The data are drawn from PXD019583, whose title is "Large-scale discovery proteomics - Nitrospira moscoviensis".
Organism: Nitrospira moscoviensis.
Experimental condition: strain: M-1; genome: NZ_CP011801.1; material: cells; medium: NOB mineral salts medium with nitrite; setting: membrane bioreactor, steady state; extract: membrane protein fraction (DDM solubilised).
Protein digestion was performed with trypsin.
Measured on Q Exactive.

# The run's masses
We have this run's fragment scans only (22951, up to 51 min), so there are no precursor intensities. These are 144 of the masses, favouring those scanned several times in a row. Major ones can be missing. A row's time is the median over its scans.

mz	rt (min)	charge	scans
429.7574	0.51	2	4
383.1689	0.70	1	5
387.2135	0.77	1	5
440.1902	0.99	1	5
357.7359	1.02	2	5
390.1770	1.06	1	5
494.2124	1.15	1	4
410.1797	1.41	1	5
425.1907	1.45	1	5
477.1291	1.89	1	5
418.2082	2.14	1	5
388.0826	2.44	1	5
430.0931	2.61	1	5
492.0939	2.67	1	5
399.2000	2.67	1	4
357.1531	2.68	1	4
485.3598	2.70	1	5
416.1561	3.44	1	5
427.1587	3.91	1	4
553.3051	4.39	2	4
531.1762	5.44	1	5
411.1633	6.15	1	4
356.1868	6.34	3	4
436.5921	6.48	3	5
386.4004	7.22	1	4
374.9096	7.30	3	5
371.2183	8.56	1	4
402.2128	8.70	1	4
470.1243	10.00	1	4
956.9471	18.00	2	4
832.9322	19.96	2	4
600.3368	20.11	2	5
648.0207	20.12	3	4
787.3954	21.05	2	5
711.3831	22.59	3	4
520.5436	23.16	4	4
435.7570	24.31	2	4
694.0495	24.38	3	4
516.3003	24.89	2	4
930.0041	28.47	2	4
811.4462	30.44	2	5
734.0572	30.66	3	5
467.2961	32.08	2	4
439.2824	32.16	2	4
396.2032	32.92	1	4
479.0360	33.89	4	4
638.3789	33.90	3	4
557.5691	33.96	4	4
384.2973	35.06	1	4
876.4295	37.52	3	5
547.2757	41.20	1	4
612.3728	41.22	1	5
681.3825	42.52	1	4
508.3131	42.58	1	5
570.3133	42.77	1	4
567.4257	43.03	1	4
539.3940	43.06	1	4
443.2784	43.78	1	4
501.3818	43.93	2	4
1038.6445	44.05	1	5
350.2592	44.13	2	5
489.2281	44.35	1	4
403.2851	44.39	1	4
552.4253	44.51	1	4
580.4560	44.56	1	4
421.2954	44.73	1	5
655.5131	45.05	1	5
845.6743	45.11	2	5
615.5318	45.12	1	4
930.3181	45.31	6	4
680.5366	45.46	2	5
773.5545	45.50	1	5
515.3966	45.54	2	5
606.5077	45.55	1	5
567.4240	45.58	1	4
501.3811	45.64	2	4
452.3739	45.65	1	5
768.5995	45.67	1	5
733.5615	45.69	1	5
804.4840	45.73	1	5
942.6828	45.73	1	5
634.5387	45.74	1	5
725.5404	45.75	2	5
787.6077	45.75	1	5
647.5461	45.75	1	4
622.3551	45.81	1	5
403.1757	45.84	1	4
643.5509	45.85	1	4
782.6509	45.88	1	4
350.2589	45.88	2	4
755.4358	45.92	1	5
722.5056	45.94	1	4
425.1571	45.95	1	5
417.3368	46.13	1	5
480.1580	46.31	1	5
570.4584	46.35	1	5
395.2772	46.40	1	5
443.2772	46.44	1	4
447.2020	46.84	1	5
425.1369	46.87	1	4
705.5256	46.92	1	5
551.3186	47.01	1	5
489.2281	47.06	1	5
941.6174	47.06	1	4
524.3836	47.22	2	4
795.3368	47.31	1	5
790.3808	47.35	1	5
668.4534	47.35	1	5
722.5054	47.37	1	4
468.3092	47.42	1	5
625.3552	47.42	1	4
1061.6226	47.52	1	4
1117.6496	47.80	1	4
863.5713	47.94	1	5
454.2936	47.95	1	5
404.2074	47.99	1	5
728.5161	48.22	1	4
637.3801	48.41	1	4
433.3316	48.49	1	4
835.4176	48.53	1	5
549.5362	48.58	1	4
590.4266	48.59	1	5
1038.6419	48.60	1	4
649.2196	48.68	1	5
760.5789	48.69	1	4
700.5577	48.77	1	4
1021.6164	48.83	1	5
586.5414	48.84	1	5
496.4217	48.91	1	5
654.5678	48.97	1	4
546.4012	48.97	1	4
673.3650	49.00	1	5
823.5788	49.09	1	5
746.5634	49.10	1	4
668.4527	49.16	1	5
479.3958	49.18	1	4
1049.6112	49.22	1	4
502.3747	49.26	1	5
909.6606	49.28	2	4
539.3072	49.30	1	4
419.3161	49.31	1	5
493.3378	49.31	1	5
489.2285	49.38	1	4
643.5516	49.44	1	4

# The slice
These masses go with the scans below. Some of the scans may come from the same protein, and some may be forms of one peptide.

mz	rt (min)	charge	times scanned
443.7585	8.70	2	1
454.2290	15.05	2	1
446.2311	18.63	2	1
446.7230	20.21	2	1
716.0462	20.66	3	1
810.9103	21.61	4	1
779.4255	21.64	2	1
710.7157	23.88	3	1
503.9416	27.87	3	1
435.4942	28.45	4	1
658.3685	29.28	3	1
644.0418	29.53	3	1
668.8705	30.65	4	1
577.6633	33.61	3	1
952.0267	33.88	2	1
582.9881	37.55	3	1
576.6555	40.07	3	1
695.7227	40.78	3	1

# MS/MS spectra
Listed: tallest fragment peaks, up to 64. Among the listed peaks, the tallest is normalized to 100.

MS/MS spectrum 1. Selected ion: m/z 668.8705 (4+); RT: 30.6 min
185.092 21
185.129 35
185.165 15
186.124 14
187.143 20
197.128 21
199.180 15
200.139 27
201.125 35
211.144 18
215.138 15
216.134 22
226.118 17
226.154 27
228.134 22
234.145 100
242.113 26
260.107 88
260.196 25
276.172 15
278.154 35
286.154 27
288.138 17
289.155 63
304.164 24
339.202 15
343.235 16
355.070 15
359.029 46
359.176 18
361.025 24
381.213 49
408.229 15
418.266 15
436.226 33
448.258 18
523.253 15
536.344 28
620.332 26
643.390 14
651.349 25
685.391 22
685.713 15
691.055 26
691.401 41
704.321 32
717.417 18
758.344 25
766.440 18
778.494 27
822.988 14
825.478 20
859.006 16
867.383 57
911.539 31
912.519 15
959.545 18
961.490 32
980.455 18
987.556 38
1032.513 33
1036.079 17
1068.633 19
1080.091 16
Likeliest peptide: GVMQVSPGSNALIIRETETKLAVMK
ID confidence: 90%
Not ruled out: none found
Interpreted peaks: 278.154 = y2, 288.138 = b3, 448.258 = y4, 691.055 = y19^3, 766.440 = y13^2, 822.988 = y14^2, 987.556 = y18^2, 1036.079 = y19^2

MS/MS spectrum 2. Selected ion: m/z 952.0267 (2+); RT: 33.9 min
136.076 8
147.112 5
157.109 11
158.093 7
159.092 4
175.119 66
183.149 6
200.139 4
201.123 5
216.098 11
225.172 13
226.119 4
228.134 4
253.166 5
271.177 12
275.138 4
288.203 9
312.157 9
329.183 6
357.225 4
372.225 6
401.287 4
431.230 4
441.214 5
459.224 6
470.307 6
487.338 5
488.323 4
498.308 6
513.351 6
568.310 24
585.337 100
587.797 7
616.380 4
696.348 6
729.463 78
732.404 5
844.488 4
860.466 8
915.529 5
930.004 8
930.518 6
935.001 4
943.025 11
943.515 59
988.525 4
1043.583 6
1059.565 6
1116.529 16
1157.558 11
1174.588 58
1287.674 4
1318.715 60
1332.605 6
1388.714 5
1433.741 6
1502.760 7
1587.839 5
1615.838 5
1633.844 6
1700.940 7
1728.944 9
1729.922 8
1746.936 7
Likeliest peptide: RISLDFQQADITNILR
ID confidence: 99%
Not ruled out: none found
Interpreted peaks: 157.109 = y1-H2O, 158.093 = y1-NH3, 175.119 = y1, 200.139 = internal NI-CO, 201.123 = internal IS, 216.098 = internal TN, 228.134 = internal NI, 253.166 = b2-NH3, 271.177 = y2-NH3, 288.203 = y2, 329.183 = internal ITN, 357.225 = b3, 401.287 = y3, 470.307 = b4, 498.308 = y4-NH3, 568.310 = b5-NH3, 585.337 = b5, 587.797 = b10^2, 616.380 = y5, 729.463 = y6, 732.404 = b6, 844.488 = y7, 860.466 = b7, 915.529 = y8, 943.025 = prec-H2O^2, 943.515 = prec-NH3^2, 988.525 = b8, 1043.583 = y9, 1059.565 = b9, 1157.558 = b10-NH3, 1174.588 = b10, 1287.674 = b11, 1318.715 = y11, 1388.714 = b12, 1433.741 = y12, 1502.760 = b13, 1615.838 = b14, 1633.844 = y14, 1700.940 = a15, 1728.944 = b15, 1729.922 = y15-NH3, 1746.936 = y15

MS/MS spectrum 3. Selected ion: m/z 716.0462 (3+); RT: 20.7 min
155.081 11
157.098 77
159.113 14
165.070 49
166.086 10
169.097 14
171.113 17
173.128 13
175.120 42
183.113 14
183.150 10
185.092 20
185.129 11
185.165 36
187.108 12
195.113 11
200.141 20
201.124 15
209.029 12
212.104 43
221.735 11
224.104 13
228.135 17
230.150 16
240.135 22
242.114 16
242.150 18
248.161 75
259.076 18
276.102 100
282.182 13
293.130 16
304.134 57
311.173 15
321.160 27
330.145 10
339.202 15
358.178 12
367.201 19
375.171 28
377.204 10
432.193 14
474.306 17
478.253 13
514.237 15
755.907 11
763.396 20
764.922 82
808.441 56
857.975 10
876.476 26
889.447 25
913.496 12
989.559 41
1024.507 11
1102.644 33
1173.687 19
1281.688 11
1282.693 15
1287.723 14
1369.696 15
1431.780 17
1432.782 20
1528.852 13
Likeliest peptide: GVM(+15.99)QVSPGSNALIIRETETK
ID confidence: 99%
Not ruled out: none found
Interpreted peaks: 155.081 = internal PG, 157.098 = b2, 159.113 = internal VS-CO, 169.097 = internal VS-H2O, 185.092 = internal SP, 185.129 = internal AL, 187.108 = internal VS, 200.141 = internal QV-CO, 224.104 = internal SPG-H2O, 228.135 = internal QV, 230.150 = y2-H2O, 240.135 = b3-CH4SO, 242.114 = internal SPG, 248.161 = y2, 276.102 = internal M(+15.99)Q, 304.134 = b3, 375.171 = internal VM(+15.99)Q, 377.204 = y3, 432.193 = b4, 478.253 = y4, 514.237 = b5-NH3, 755.907 = y14-H2O^2, 763.396 = y6, 764.922 = y14^2, 808.441 = y15^2, 857.975 = y16^2, 876.476 = y7, 913.496 = y17-NH3^2, 989.559 = y8, 1102.644 = y9, 1173.687 = y10, 1287.723 = y11, 1431.780 = y13, 1432.782 = y13 iso1, 1528.852 = y14

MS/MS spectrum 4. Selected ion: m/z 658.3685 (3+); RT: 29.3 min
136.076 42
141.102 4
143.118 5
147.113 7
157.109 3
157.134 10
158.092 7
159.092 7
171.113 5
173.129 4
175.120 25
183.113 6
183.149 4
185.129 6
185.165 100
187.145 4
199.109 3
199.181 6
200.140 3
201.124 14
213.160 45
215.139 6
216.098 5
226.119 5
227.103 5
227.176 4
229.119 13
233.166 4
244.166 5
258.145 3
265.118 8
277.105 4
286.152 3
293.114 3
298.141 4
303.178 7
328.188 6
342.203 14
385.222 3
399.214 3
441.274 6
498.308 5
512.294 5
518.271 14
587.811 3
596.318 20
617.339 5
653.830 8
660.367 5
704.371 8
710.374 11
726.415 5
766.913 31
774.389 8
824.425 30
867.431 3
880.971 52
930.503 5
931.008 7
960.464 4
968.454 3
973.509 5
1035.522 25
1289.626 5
Likeliest peptide: LVLDLIDRPAYSVSQAGR
ID confidence: 99%
Not ruled out: none found
Interpreted peaks: 136.076 = Imm-Y, 157.109 = y1-H2O, 158.092 = y1-NH3, 175.120 = y1, 185.165 = a2, 199.181 = internal LI-CO, 201.124 = internal LD-CO, 213.160 = b2, 216.098 = internal SQ, 227.176 = internal LI, 229.119 = internal LD, 286.152 = y3-NH3, 303.178 = y3, 328.188 = internal VLD, 342.203 = internal LDL, 385.222 = internal IDR, 441.274 = b4, 498.308 = internal LIDR, 518.271 = y5, 596.318 = y11^2, 617.339 = y6, 653.830 = y12^2, 704.371 = y7, 710.374 = y13^2, 766.913 = y14^2, 824.425 = y15^2, 867.431 = y8, 880.971 = y16^2, 930.503 = y17^2, 931.008 = y17^2 iso1, 1035.522 = y10, 1289.626 = y12-NH3

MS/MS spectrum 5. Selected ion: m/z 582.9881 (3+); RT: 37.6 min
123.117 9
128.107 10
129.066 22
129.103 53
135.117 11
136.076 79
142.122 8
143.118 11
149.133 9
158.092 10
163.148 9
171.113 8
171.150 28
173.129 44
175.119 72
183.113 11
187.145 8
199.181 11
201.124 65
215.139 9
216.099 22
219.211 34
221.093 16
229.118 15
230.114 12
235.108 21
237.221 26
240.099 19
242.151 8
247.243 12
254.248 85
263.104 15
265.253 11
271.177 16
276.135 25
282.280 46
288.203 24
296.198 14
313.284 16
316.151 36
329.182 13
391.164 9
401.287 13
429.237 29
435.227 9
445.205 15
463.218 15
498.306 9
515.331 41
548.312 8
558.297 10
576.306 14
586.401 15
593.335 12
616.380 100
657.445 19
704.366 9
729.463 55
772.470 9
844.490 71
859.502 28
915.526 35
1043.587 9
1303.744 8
Relative to scan 2, the neutral mass is about 156.10 Da lighter. Recurring here: scan 2's y1, y2, y3, y5, y6, y7, y8 and y9. Moved by the same mass: that scan's b3 to 201.124 (b2 here), b5 to 429.237 (b4 here), b6 to 576.306 (b5 here), b7 to 704.366 (b6 here).
Likeliest peptide: ISLDFQQADITNILR
ID confidence: 99%
Not ruled out: none found
Interpreted peaks: 158.092 = y1-NH3, 173.129 = a2, 175.119 = y1, 183.113 = b2-H2O, 187.145 = internal IT-CO, 201.124 = b2, 215.139 = internal IT, 216.099 = internal TN, 229.118 = internal LD, 235.108 = internal DF-CO, 263.104 = internal DF, 271.177 = y2-NH3, 276.135 = internal FQ, 288.203 = y2, 296.198 = b3-H2O, 316.151 = internal SLD, 329.182 = internal ITN, 391.164 = internal DFQ, 401.287 = y3, 429.237 = b4, 463.218 = internal SLDF, 498.306 = y4-NH3, 515.331 = y4, 548.312 = a5, 558.297 = b5-H2O, 576.306 = b5, 616.380 = y5, 704.366 = b6, 729.463 = y6, 844.490 = y7, 915.526 = y8, 1043.587 = y9

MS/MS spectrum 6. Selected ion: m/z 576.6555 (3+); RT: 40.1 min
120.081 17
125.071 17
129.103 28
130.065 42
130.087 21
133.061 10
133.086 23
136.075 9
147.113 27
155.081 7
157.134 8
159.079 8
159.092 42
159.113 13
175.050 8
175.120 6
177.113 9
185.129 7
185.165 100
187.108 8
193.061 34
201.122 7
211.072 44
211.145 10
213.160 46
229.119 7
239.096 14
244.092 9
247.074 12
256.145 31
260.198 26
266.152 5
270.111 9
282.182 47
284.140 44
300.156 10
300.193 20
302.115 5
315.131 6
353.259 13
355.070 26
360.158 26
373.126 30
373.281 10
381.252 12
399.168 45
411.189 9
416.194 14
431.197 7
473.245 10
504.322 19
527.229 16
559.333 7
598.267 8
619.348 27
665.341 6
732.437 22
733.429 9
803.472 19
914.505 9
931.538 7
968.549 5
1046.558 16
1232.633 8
Likeliest peptide: LVSVPWDQALDMLLK
ID confidence: 99%
Not ruled out: none found
Interpreted peaks: 129.103 = y1-H2O, 130.087 = y1-NH3, 147.113 = y1, 157.134 = internal AL-CO, 159.092 = Imm-W, 159.113 = internal VS-CO, 185.129 = internal AL, 185.165 = a2, 187.108 = internal VS, 201.122 = internal LD-CO, 213.160 = b2, 229.119 = internal LD, 244.092 = internal DQ, 247.074 = internal DM, 256.145 = internal PW-CO, 260.198 = y2, 282.182 = b3-H2O, 284.140 = internal PW, 300.156 = internal ALD, 300.193 = b3, 302.115 = internal WD, 315.131 = internal DQA, 360.158 = internal LDM, 373.281 = y3, 381.252 = b4-H2O, 399.168 = internal PWD, 431.197 = internal ALDM, 473.245 = internal LDML, 504.322 = y4, 527.229 = internal PWDQ, 598.267 = internal PWDQA, 619.348 = y5, 665.341 = y11^2, 732.437 = y6, 803.472 = y7, 914.505 = y8-NH3, 931.538 = y8, 1046.558 = y9, 1232.633 = y10

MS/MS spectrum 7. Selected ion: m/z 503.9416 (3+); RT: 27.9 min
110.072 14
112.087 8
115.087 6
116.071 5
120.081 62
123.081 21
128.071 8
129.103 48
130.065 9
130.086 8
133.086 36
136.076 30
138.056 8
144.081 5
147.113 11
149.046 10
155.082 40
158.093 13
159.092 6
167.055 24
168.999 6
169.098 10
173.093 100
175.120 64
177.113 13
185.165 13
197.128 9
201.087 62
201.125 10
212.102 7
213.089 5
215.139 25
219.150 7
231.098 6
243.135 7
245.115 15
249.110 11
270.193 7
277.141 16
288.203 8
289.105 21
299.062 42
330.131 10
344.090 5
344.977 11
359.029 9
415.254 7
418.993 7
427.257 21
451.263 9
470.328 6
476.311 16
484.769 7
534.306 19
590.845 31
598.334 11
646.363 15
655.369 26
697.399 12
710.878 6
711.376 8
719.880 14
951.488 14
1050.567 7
Likeliest peptide: AEELVDRVFYIR
ID confidence: 99%
Not ruled out: none found
Interpreted peaks: 112.087 = Imm-R-NH3, 120.081 = Imm-F, 136.076 = Imm-Y, 158.093 = y1-NH3, 173.093 = a2, 175.120 = y1, 201.087 = b2, 215.139 = internal EL-CO, 243.135 = internal EL, 270.193 = y2-H2O, 288.203 = y2, 330.131 = b3, 427.257 = y6^2, 451.263 = y3, 484.769 = y7^2, 534.306 = y8^2, 590.845 = y9^2, 598.334 = y4, 646.363 = y10-H2O^2, 655.369 = y10^2, 697.399 = y5, 710.878 = y11-H2O^2, 711.376 = y11-NH3^2, 719.880 = y11^2, 951.488 = y7-NH3, 1050.567 = y8-NH3

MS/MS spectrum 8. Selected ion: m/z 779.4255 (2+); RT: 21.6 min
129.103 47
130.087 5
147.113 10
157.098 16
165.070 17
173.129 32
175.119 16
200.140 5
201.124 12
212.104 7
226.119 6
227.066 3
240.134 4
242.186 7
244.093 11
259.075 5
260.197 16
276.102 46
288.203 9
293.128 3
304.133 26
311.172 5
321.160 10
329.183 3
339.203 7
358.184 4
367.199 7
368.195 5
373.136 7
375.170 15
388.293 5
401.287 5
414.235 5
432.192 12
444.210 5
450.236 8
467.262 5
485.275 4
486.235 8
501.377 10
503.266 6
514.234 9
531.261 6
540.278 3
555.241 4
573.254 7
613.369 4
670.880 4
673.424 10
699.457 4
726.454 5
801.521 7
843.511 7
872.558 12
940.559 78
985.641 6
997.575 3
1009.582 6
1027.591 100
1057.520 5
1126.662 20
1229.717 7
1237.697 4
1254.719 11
Against scan 3, this peptide measures about 588.28 Da lighter. Shared peaks include scan 3's b2, b3 and b4. Moved by the same mass: that scan's y6 to 175.119 (y1 here), y7 to 288.203 (y2 here), y8 to 401.287 (y3 here), y11 to 699.457 (y6 here), y13 to 843.511 (y8 here).
Likeliest peptide: GVM(+15.99)QVSPGSNALIIR
ID confidence: 99%
Not ruled out: none found
Interpreted peaks: 129.103 = a2, 157.098 = b2, 175.119 = y1, 240.134 = b3-CH4SO, 276.102 = internal M(+15.99)Q, 288.203 = y2, 304.133 = b3, 368.195 = b4-CH4SO, 375.170 = internal VM(+15.99)Q, 401.287 = y3, 432.192 = b4, 467.262 = b5-CH4SO, 503.266 = a5, 514.234 = b5-NH3, 531.261 = b5, 540.278 = internal PGSNAL, 699.457 = y6, 843.511 = y8, 940.559 = y9, 1009.582 = y10-H2O, 1027.591 = y10, 1126.662 = y11, 1237.697 = y12-NH3, 1254.719 = y12
Probably co-isolated: SLQDEIAKGDIKLK, 2+, precursor 779.45. Ions: 147.113 = y1, 201.124 = b2, 260.197 = y2, 329.183 = b3, 388.293 = y3, 444.210 = b4, 501.377 = y4, 573.254 = b5, 673.424 = y6, 801.521 = y7, 872.558 = y8, 985.641 = y9, 1057.520 = b10, 1229.717 = y11

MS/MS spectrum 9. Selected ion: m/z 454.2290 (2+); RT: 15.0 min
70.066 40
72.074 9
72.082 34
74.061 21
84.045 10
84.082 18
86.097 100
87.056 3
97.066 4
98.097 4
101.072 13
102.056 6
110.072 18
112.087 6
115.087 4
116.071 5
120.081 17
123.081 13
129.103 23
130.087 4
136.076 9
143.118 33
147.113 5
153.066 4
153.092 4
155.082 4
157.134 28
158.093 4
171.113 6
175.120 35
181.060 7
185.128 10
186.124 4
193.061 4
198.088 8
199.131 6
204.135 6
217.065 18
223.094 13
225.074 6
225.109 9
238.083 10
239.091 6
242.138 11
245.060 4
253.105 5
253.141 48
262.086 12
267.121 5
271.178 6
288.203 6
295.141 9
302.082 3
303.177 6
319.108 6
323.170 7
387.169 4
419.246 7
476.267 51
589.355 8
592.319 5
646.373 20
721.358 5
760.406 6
Likeliest peptide: M(+15.99)NGLGMIR
ID confidence: 99%
Not ruled out: none found
Interpreted peaks: 86.097 = Imm-L/I, 87.056 = Imm-N, 112.087 = Imm-R-NH3, 158.093 = y1-NH3, 175.120 = y1, 198.088 = b2-CH4SO, 245.060 = b2-NH3, 262.086 = b2, 271.178 = y2-NH3, 288.203 = y2, 302.082 = b3-NH3, 319.108 = b3, 419.246 = y3, 476.267 = y4, 589.355 = y5, 646.373 = y6, 760.406 = y7

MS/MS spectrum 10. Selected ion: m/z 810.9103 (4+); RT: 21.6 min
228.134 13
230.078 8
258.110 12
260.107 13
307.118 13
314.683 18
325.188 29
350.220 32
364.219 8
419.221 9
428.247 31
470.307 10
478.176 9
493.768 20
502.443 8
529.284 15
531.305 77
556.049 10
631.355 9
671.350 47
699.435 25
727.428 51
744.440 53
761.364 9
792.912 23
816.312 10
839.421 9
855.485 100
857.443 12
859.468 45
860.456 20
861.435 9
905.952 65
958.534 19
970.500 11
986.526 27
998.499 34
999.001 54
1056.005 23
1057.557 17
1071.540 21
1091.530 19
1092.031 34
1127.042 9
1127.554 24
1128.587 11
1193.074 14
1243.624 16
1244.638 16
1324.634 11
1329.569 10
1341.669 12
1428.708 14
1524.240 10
Likeliest peptide: FRVQPVQMAADGGAPEKDNRPDDIVAGQTR via the M+2 peak
ID confidence: 99%
Not ruled out: none found
Interpreted peaks: 228.134 = internal VQ, 230.078 = internal DN, 258.110 = internal AAD, 260.107 = internal QM, 314.683 = b5^2, 325.188 = internal VQP, 364.219 = b6^2, 428.247 = b7^2, 493.768 = b8^2, 529.284 = b9^2, 531.305 = b4, 631.355 = y6, 671.350 = y12^2, 699.435 = a6, 727.428 = b6, 744.440 = y7, 792.912 = y14^2, 855.485 = b7, 857.443 = y15^2, 859.468 = y8, 905.952 = y16^2, 958.534 = a8, 986.526 = b8, 998.499 = y19^2, 999.001 = y19^2 iso1, 1056.005 = y20^2, 1057.557 = b9, 1071.540 = y10, 1091.530 = y21^2, 1092.031 = y21^2 iso1, 1127.042 = y22^2, 1128.587 = b10, 1243.624 = b11, 1244.638 = b11 iso1, 1341.669 = y12, 1428.708 = b14, 1524.240 = b29-NH3^2

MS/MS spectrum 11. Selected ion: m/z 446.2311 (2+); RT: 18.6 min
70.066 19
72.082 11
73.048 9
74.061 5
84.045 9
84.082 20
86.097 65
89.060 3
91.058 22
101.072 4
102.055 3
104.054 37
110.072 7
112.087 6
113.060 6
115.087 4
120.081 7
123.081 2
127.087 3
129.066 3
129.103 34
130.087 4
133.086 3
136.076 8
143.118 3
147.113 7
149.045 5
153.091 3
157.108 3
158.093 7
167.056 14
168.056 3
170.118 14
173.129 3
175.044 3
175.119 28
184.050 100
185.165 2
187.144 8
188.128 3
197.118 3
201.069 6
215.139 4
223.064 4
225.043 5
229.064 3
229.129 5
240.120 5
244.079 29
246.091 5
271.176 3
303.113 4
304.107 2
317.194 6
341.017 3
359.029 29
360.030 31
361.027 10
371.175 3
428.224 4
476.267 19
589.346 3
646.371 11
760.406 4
Compared with scan 9, the neutral mass is about 16.00 Da lighter. Shared peaks include scan 9's y1, y4, y5 and y6. Moved by the same mass: that scan's b2 to 246.091, b3 to 303.113.
Likeliest peptide: MNGLGMIR
ID confidence: 99%
Not ruled out: none found
Interpreted peaks: 86.097 = Imm-L/I, 104.054 = Imm-M, 112.087 = Imm-R-NH3, 157.108 = y1-H2O, 158.093 = y1-NH3, 175.119 = y1, 229.064 = b2-NH3, 246.091 = b2, 271.176 = y2-NH3, 303.113 = b3, 476.267 = y4, 589.346 = y5, 646.371 = y6

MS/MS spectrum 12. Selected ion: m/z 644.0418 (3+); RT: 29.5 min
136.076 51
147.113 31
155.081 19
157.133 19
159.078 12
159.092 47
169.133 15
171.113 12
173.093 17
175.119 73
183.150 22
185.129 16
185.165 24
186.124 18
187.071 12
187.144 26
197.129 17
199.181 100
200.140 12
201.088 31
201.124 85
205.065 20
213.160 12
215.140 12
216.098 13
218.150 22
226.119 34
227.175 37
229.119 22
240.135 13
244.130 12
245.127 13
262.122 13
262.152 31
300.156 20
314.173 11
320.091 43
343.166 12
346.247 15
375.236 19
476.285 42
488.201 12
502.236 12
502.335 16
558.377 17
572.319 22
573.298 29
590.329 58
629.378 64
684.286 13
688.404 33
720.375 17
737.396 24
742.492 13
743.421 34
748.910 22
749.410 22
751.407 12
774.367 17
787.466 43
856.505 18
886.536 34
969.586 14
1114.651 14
Likeliest peptide: LIAEVSGFNIVVGEGVKAK
ID confidence: 90%
Not ruled out: none found
Interpreted peaks: 147.113 = y1, 199.181 = a2, 200.140 = y2-H2O, 201.124 = y2-NH3, 218.150 = y2, 226.119 = internal VSG-H2O, 227.175 = b2, 244.130 = internal VSG, 300.156 = internal AEV, 314.173 = internal IAE, 346.247 = y3, 502.335 = y5, 688.404 = y7, 743.421 = y15-H2O^2, 787.466 = y8, 886.536 = y9

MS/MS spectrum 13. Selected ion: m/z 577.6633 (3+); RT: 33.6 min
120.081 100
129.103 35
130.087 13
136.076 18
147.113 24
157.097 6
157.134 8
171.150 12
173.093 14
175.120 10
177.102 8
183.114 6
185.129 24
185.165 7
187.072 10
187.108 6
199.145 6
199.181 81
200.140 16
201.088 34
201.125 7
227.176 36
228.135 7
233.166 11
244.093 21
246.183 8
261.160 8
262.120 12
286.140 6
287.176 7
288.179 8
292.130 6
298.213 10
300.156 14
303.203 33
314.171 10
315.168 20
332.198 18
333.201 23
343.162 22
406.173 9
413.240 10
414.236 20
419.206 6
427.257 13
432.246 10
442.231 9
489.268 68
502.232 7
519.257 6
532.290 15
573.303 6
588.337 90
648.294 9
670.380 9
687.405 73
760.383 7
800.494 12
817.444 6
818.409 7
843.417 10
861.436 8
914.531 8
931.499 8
Compared with scan 12, this peptide measures about 199.14 Da lighter. The peaks in common include scan 12's b2 and y1. Shifted by that mass: that scan's y5 to 303.203 (y3 here), y7 to 489.268 (y5 here), y8 to 588.337 (y6 here), y9 to 687.405 (y7 here).
Likeliest peptide: LIAEVSGFNIVVGEGVK
ID confidence: 99%
Not ruled out: none found
Interpreted peaks: 120.081 = Imm-F, 129.103 = y1-H2O, 130.087 = y1-NH3, 147.113 = y1, 157.097 = internal VG, 157.134 = internal IA-CO, 171.150 = internal VV-CO, 173.093 = internal AE-CO, 185.129 = internal IA, 187.072 = internal GE, 187.108 = internal VS, 199.145 = internal VV, 199.181 = a2, 200.140 = internal NI-CO, 201.088 = internal AE, 227.176 = b2, 228.135 = internal NI, 244.093 = internal GEG, 246.183 = y2, 262.120 = internal FN, 286.140 = internal VGE, 292.130 = internal SGF, 298.213 = b3, 300.156 = internal AEV, 303.203 = y3, 314.171 = internal IAE, 343.162 = internal VGEG, 406.173 = internal SGFN, 413.240 = internal IAEV, 414.236 = y4-H2O, 427.257 = b4, 432.246 = y4, 489.268 = y5, 588.337 = y6, 670.380 = b7, 687.405 = y7, 800.494 = y8, 817.444 = b8, 914.531 = y9, 931.499 = b9

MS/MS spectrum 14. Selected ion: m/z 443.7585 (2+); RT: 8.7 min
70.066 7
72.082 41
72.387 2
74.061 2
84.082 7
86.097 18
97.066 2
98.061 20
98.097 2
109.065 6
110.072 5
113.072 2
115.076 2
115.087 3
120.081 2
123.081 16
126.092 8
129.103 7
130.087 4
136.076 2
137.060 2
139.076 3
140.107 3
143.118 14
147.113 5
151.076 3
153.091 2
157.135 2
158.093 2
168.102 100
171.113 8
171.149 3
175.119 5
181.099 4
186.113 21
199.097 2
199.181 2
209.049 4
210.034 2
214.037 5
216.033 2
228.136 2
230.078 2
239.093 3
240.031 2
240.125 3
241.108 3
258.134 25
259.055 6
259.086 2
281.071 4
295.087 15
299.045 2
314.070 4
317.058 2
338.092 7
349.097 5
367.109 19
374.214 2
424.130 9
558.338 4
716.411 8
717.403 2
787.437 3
Likeliest peptide: VAGTLAQAR
ID confidence: 99%
Not ruled out: none found
Interpreted peaks: 72.082 = Imm-V, 74.061 = Imm-T, 86.097 = Imm-L/I, 143.118 = a2, 158.093 = y1-NH3, 171.113 = b2, 175.119 = y1, 228.136 = b3, 374.214 = y3, 558.338 = y5, 716.411 = y7, 787.437 = y8

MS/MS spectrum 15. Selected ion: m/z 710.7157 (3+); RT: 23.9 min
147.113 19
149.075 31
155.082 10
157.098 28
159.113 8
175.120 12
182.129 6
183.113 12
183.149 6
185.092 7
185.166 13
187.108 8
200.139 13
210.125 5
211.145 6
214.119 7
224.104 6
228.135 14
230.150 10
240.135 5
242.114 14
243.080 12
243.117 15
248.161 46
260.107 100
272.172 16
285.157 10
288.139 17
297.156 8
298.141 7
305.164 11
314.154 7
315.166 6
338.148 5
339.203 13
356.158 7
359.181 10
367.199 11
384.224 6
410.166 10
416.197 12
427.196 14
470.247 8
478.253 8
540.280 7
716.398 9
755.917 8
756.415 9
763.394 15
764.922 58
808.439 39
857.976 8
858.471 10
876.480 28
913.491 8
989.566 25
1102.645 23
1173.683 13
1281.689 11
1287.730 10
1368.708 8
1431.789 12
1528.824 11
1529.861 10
Against scan 3, this peptide measures about 15.99 Da lighter. Shared peaks include that scan's y9, y10, y11, y13, y14, y14^2, y15^2 and y16^2. Moved by the same mass: that scan's b3 to 288.139, b4 to 416.197.
Likeliest peptide: GVMQVSPGSNALIIRETETK
ID confidence: 99%
Not ruled out: none found
Interpreted peaks: 147.113 = y1, 155.082 = internal PG, 157.098 = b2, 159.113 = internal VS-CO, 185.092 = internal SP, 187.108 = internal VS, 200.139 = internal QV-CO, 224.104 = internal SPG-H2O, 228.135 = internal QV, 230.150 = y2-H2O, 242.114 = internal SPG, 248.161 = y2, 260.107 = internal MQ, 288.139 = b3, 297.156 = internal QVS-H2O, 315.166 = internal QVS, 356.158 = internal PGSN, 416.197 = b4, 427.196 = internal PGSNA, 478.253 = y4, 540.280 = internal PGSNAL, 716.398 = y13^2, 755.917 = y14-H2O^2, 756.415 = y14-NH3^2, 763.394 = y6, 764.922 = y14^2, 808.439 = y15^2, 857.976 = y16^2, 858.471 = y7-H2O, 876.480 = y7, 913.491 = y17-NH3^2, 989.566 = y8, 1102.645 = y9, 1173.683 = y10, 1287.730 = y11, 1431.789 = y13, 1528.824 = y14

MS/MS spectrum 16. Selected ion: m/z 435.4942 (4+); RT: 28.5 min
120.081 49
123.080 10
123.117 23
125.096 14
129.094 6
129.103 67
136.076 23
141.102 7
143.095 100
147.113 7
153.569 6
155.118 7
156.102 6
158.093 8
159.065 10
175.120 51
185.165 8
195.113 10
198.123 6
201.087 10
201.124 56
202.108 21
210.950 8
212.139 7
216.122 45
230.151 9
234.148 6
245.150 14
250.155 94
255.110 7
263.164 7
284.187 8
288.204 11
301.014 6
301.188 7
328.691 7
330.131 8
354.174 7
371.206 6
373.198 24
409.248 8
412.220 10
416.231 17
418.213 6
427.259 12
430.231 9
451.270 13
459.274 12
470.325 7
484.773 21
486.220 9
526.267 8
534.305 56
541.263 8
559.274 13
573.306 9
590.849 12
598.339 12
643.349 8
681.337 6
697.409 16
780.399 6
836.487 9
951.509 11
Relative to scan 7, this peptide measures about 229.14 Da heavier. The peaks in common include that scan's y2, y3, y4, y5, y6^2, y7^2, y8^2 and y9^2. Moved by the same mass: scan 7's b2 to 430.231 (b4 here), b3 to 559.274 (b5 here).
Likeliest peptide: TKAEELVDRVFYIR
ID confidence: 99%
Not ruled out: none found
Interpreted peaks: 120.081 = Imm-F, 136.076 = Imm-Y, 158.093 = y1-NH3, 175.120 = y1, 212.139 = b2-H2O, 230.151 = b2, 288.204 = y2, 301.188 = b3, 330.131 = internal AEE, 371.206 = internal VDR, 412.220 = b4-H2O, 427.259 = y6^2, 430.231 = b4, 451.270 = y3, 484.773 = y7^2, 534.305 = y8^2, 541.263 = b5-H2O, 559.274 = b5, 590.849 = y9^2, 598.339 = y4, 697.409 = y5, 836.487 = y6-NH3, 951.509 = y7-NH3

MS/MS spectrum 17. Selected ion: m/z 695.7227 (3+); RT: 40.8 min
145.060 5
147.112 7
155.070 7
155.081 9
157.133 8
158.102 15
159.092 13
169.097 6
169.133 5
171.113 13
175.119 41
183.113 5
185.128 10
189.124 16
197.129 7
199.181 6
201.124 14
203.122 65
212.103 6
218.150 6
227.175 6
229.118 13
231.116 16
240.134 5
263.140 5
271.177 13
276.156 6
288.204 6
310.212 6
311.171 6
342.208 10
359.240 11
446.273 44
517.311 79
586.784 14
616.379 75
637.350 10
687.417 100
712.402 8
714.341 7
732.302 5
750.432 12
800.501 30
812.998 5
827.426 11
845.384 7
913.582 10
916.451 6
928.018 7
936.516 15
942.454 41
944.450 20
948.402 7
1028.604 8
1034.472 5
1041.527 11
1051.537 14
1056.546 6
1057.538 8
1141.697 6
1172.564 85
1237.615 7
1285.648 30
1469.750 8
Likeliest peptide: MVDDDRLVIDLLAVASALR
ID confidence: 99%
Not ruled out: none found
Interpreted peaks: 157.133 = internal LA-CO, 171.113 = internal AV, 175.119 = y1, 185.128 = internal LA, 199.181 = internal LL-CO, 201.124 = internal ID-CO, 203.122 = a2, 227.175 = internal LL, 229.118 = internal ID, 231.116 = b2, 271.177 = y2-NH3, 288.204 = y2, 359.240 = y3, 446.273 = y4, 517.311 = y5, 586.784 = b10^2, 616.379 = y6, 687.417 = y7, 732.302 = b6, 800.501 = y8, 812.998 = y15^2, 845.384 = b7, 913.582 = y9, 928.018 = y17^2, 944.450 = b8, 1028.604 = y10, 1057.538 = b9, 1141.697 = y11, 1172.564 = b10, 1285.648 = b11
Probably co-isolated: GPWDWLYLWR, 2+, precursor 696.35. Ions: 155.081 = b2, 637.350 = y4, 750.432 = y5, 936.516 = y6, 1051.537 = y7, 1237.615 = y8

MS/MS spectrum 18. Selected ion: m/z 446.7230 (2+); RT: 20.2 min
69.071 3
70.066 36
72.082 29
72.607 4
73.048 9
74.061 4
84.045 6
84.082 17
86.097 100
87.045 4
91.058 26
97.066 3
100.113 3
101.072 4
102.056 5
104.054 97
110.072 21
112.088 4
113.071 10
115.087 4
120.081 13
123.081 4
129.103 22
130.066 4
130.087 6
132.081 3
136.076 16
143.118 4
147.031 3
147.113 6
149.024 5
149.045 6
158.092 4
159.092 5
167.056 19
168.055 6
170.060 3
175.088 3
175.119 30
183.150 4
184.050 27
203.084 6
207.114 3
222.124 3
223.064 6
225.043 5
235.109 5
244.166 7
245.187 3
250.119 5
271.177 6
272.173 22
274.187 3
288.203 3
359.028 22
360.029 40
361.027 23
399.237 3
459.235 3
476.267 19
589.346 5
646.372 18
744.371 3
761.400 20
Compared with scan 11, this peptide measures about 0.98 Da heavier. Shared peaks include that scan's y1, y4, y5 and y6.
Likeliest peptide: MN(+0.98)GLGMIR
ID confidence: 99%
Not ruled out: none found
Interpreted peaks: 86.097 = Imm-L/I, 104.054 = Imm-M, 112.088 = Imm-R-NH3, 158.092 = y1-NH3, 175.119 = y1, 271.177 = y2-NH3, 288.203 = y2, 459.235 = y4-NH3, 476.267 = y4, 589.346 = y5, 646.372 = y6, 744.371 = y7-NH3, 761.400 = y7

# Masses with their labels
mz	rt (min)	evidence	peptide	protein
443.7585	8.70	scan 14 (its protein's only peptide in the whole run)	VAGTLAQAR	Type II secretion system protein GspN (A0A0K2GCE7) (rests on one peptide)
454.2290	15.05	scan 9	M(+15.99)NGLGMIR	Putative Type IV pili biogenesis protein PilQ (A0A0K2G9X9)
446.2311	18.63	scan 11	MNGLGMIR	Putative Type IV pili biogenesis protein PilQ (A0A0K2G9X9)
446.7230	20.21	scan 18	MN(+0.98)GLGMIR	Putative Type IV pili biogenesis protein PilQ (A0A0K2G9X9)
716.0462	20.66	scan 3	GVM(+15.99)QVSPGSNALIIRETETK	Putative Type IV pili biogenesis protein PilQ (A0A0K2G9X9)
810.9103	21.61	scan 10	FRVQPVQMAADGGAPEKDNRPDDIVAGQTR via the M+2 peak	Putative Type IV pili biogenesis protein PilQ (A0A0K2G9X9)
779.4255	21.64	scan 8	GVM(+15.99)QVSPGSNALIIR	Putative Type IV pili biogenesis protein PilQ (A0A0K2G9X9)
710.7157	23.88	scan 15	GVMQVSPGSNALIIRETETK	Putative Type IV pili biogenesis protein PilQ (A0A0K2G9X9)
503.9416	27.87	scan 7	AEELVDRVFYIR	Putative Type IV pili biogenesis protein PilQ (A0A0K2G9X9)
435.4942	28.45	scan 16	TKAEELVDRVFYIR	Putative Type IV pili biogenesis protein PilQ (A0A0K2G9X9)
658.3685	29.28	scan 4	LVLDLIDRPAYSVSQAGR	Putative Type IV pili biogenesis protein PilQ (A0A0K2G9X9)
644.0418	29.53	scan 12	LIAEVSGFNIVVGEGVKAK	Putative Type IV pili biogenesis protein PilQ (A0A0K2G9X9)
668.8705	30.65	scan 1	GVMQVSPGSNALIIRETETKLAVMK	Putative Type IV pili biogenesis protein PilQ (A0A0K2G9X9)
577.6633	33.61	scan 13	LIAEVSGFNIVVGEGVK	Putative Type IV pili biogenesis protein PilQ (A0A0K2G9X9)
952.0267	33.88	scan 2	RISLDFQQADITNILR	Putative Type IV pili biogenesis protein PilQ (A0A0K2G9X9)
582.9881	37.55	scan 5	ISLDFQQADITNILR	Putative Type IV pili biogenesis protein PilQ (A0A0K2G9X9)
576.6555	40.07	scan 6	LVSVPWDQALDMLLK	Putative Type IV pili biogenesis protein PilQ (A0A0K2G9X9)
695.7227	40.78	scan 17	MVDDDRLVIDLLAVASALR	Putative Type IV pili biogenesis protein PilQ (A0A0K2G9X9)

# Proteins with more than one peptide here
- Scans 1, 2, 3, 4, 5, 6, 7, 8, 9, 10, 11, 12, 13, 15, 16, 17 and 18: 14 peptides of Putative Type IV pili biogenesis protein PilQ (NITMOv2_1246, A0A0K2G9X9). These scans cover residues 92-110, 135-152, 203-232, 237-271, 276-298, 326-339 and 358-382 of its 656 residues.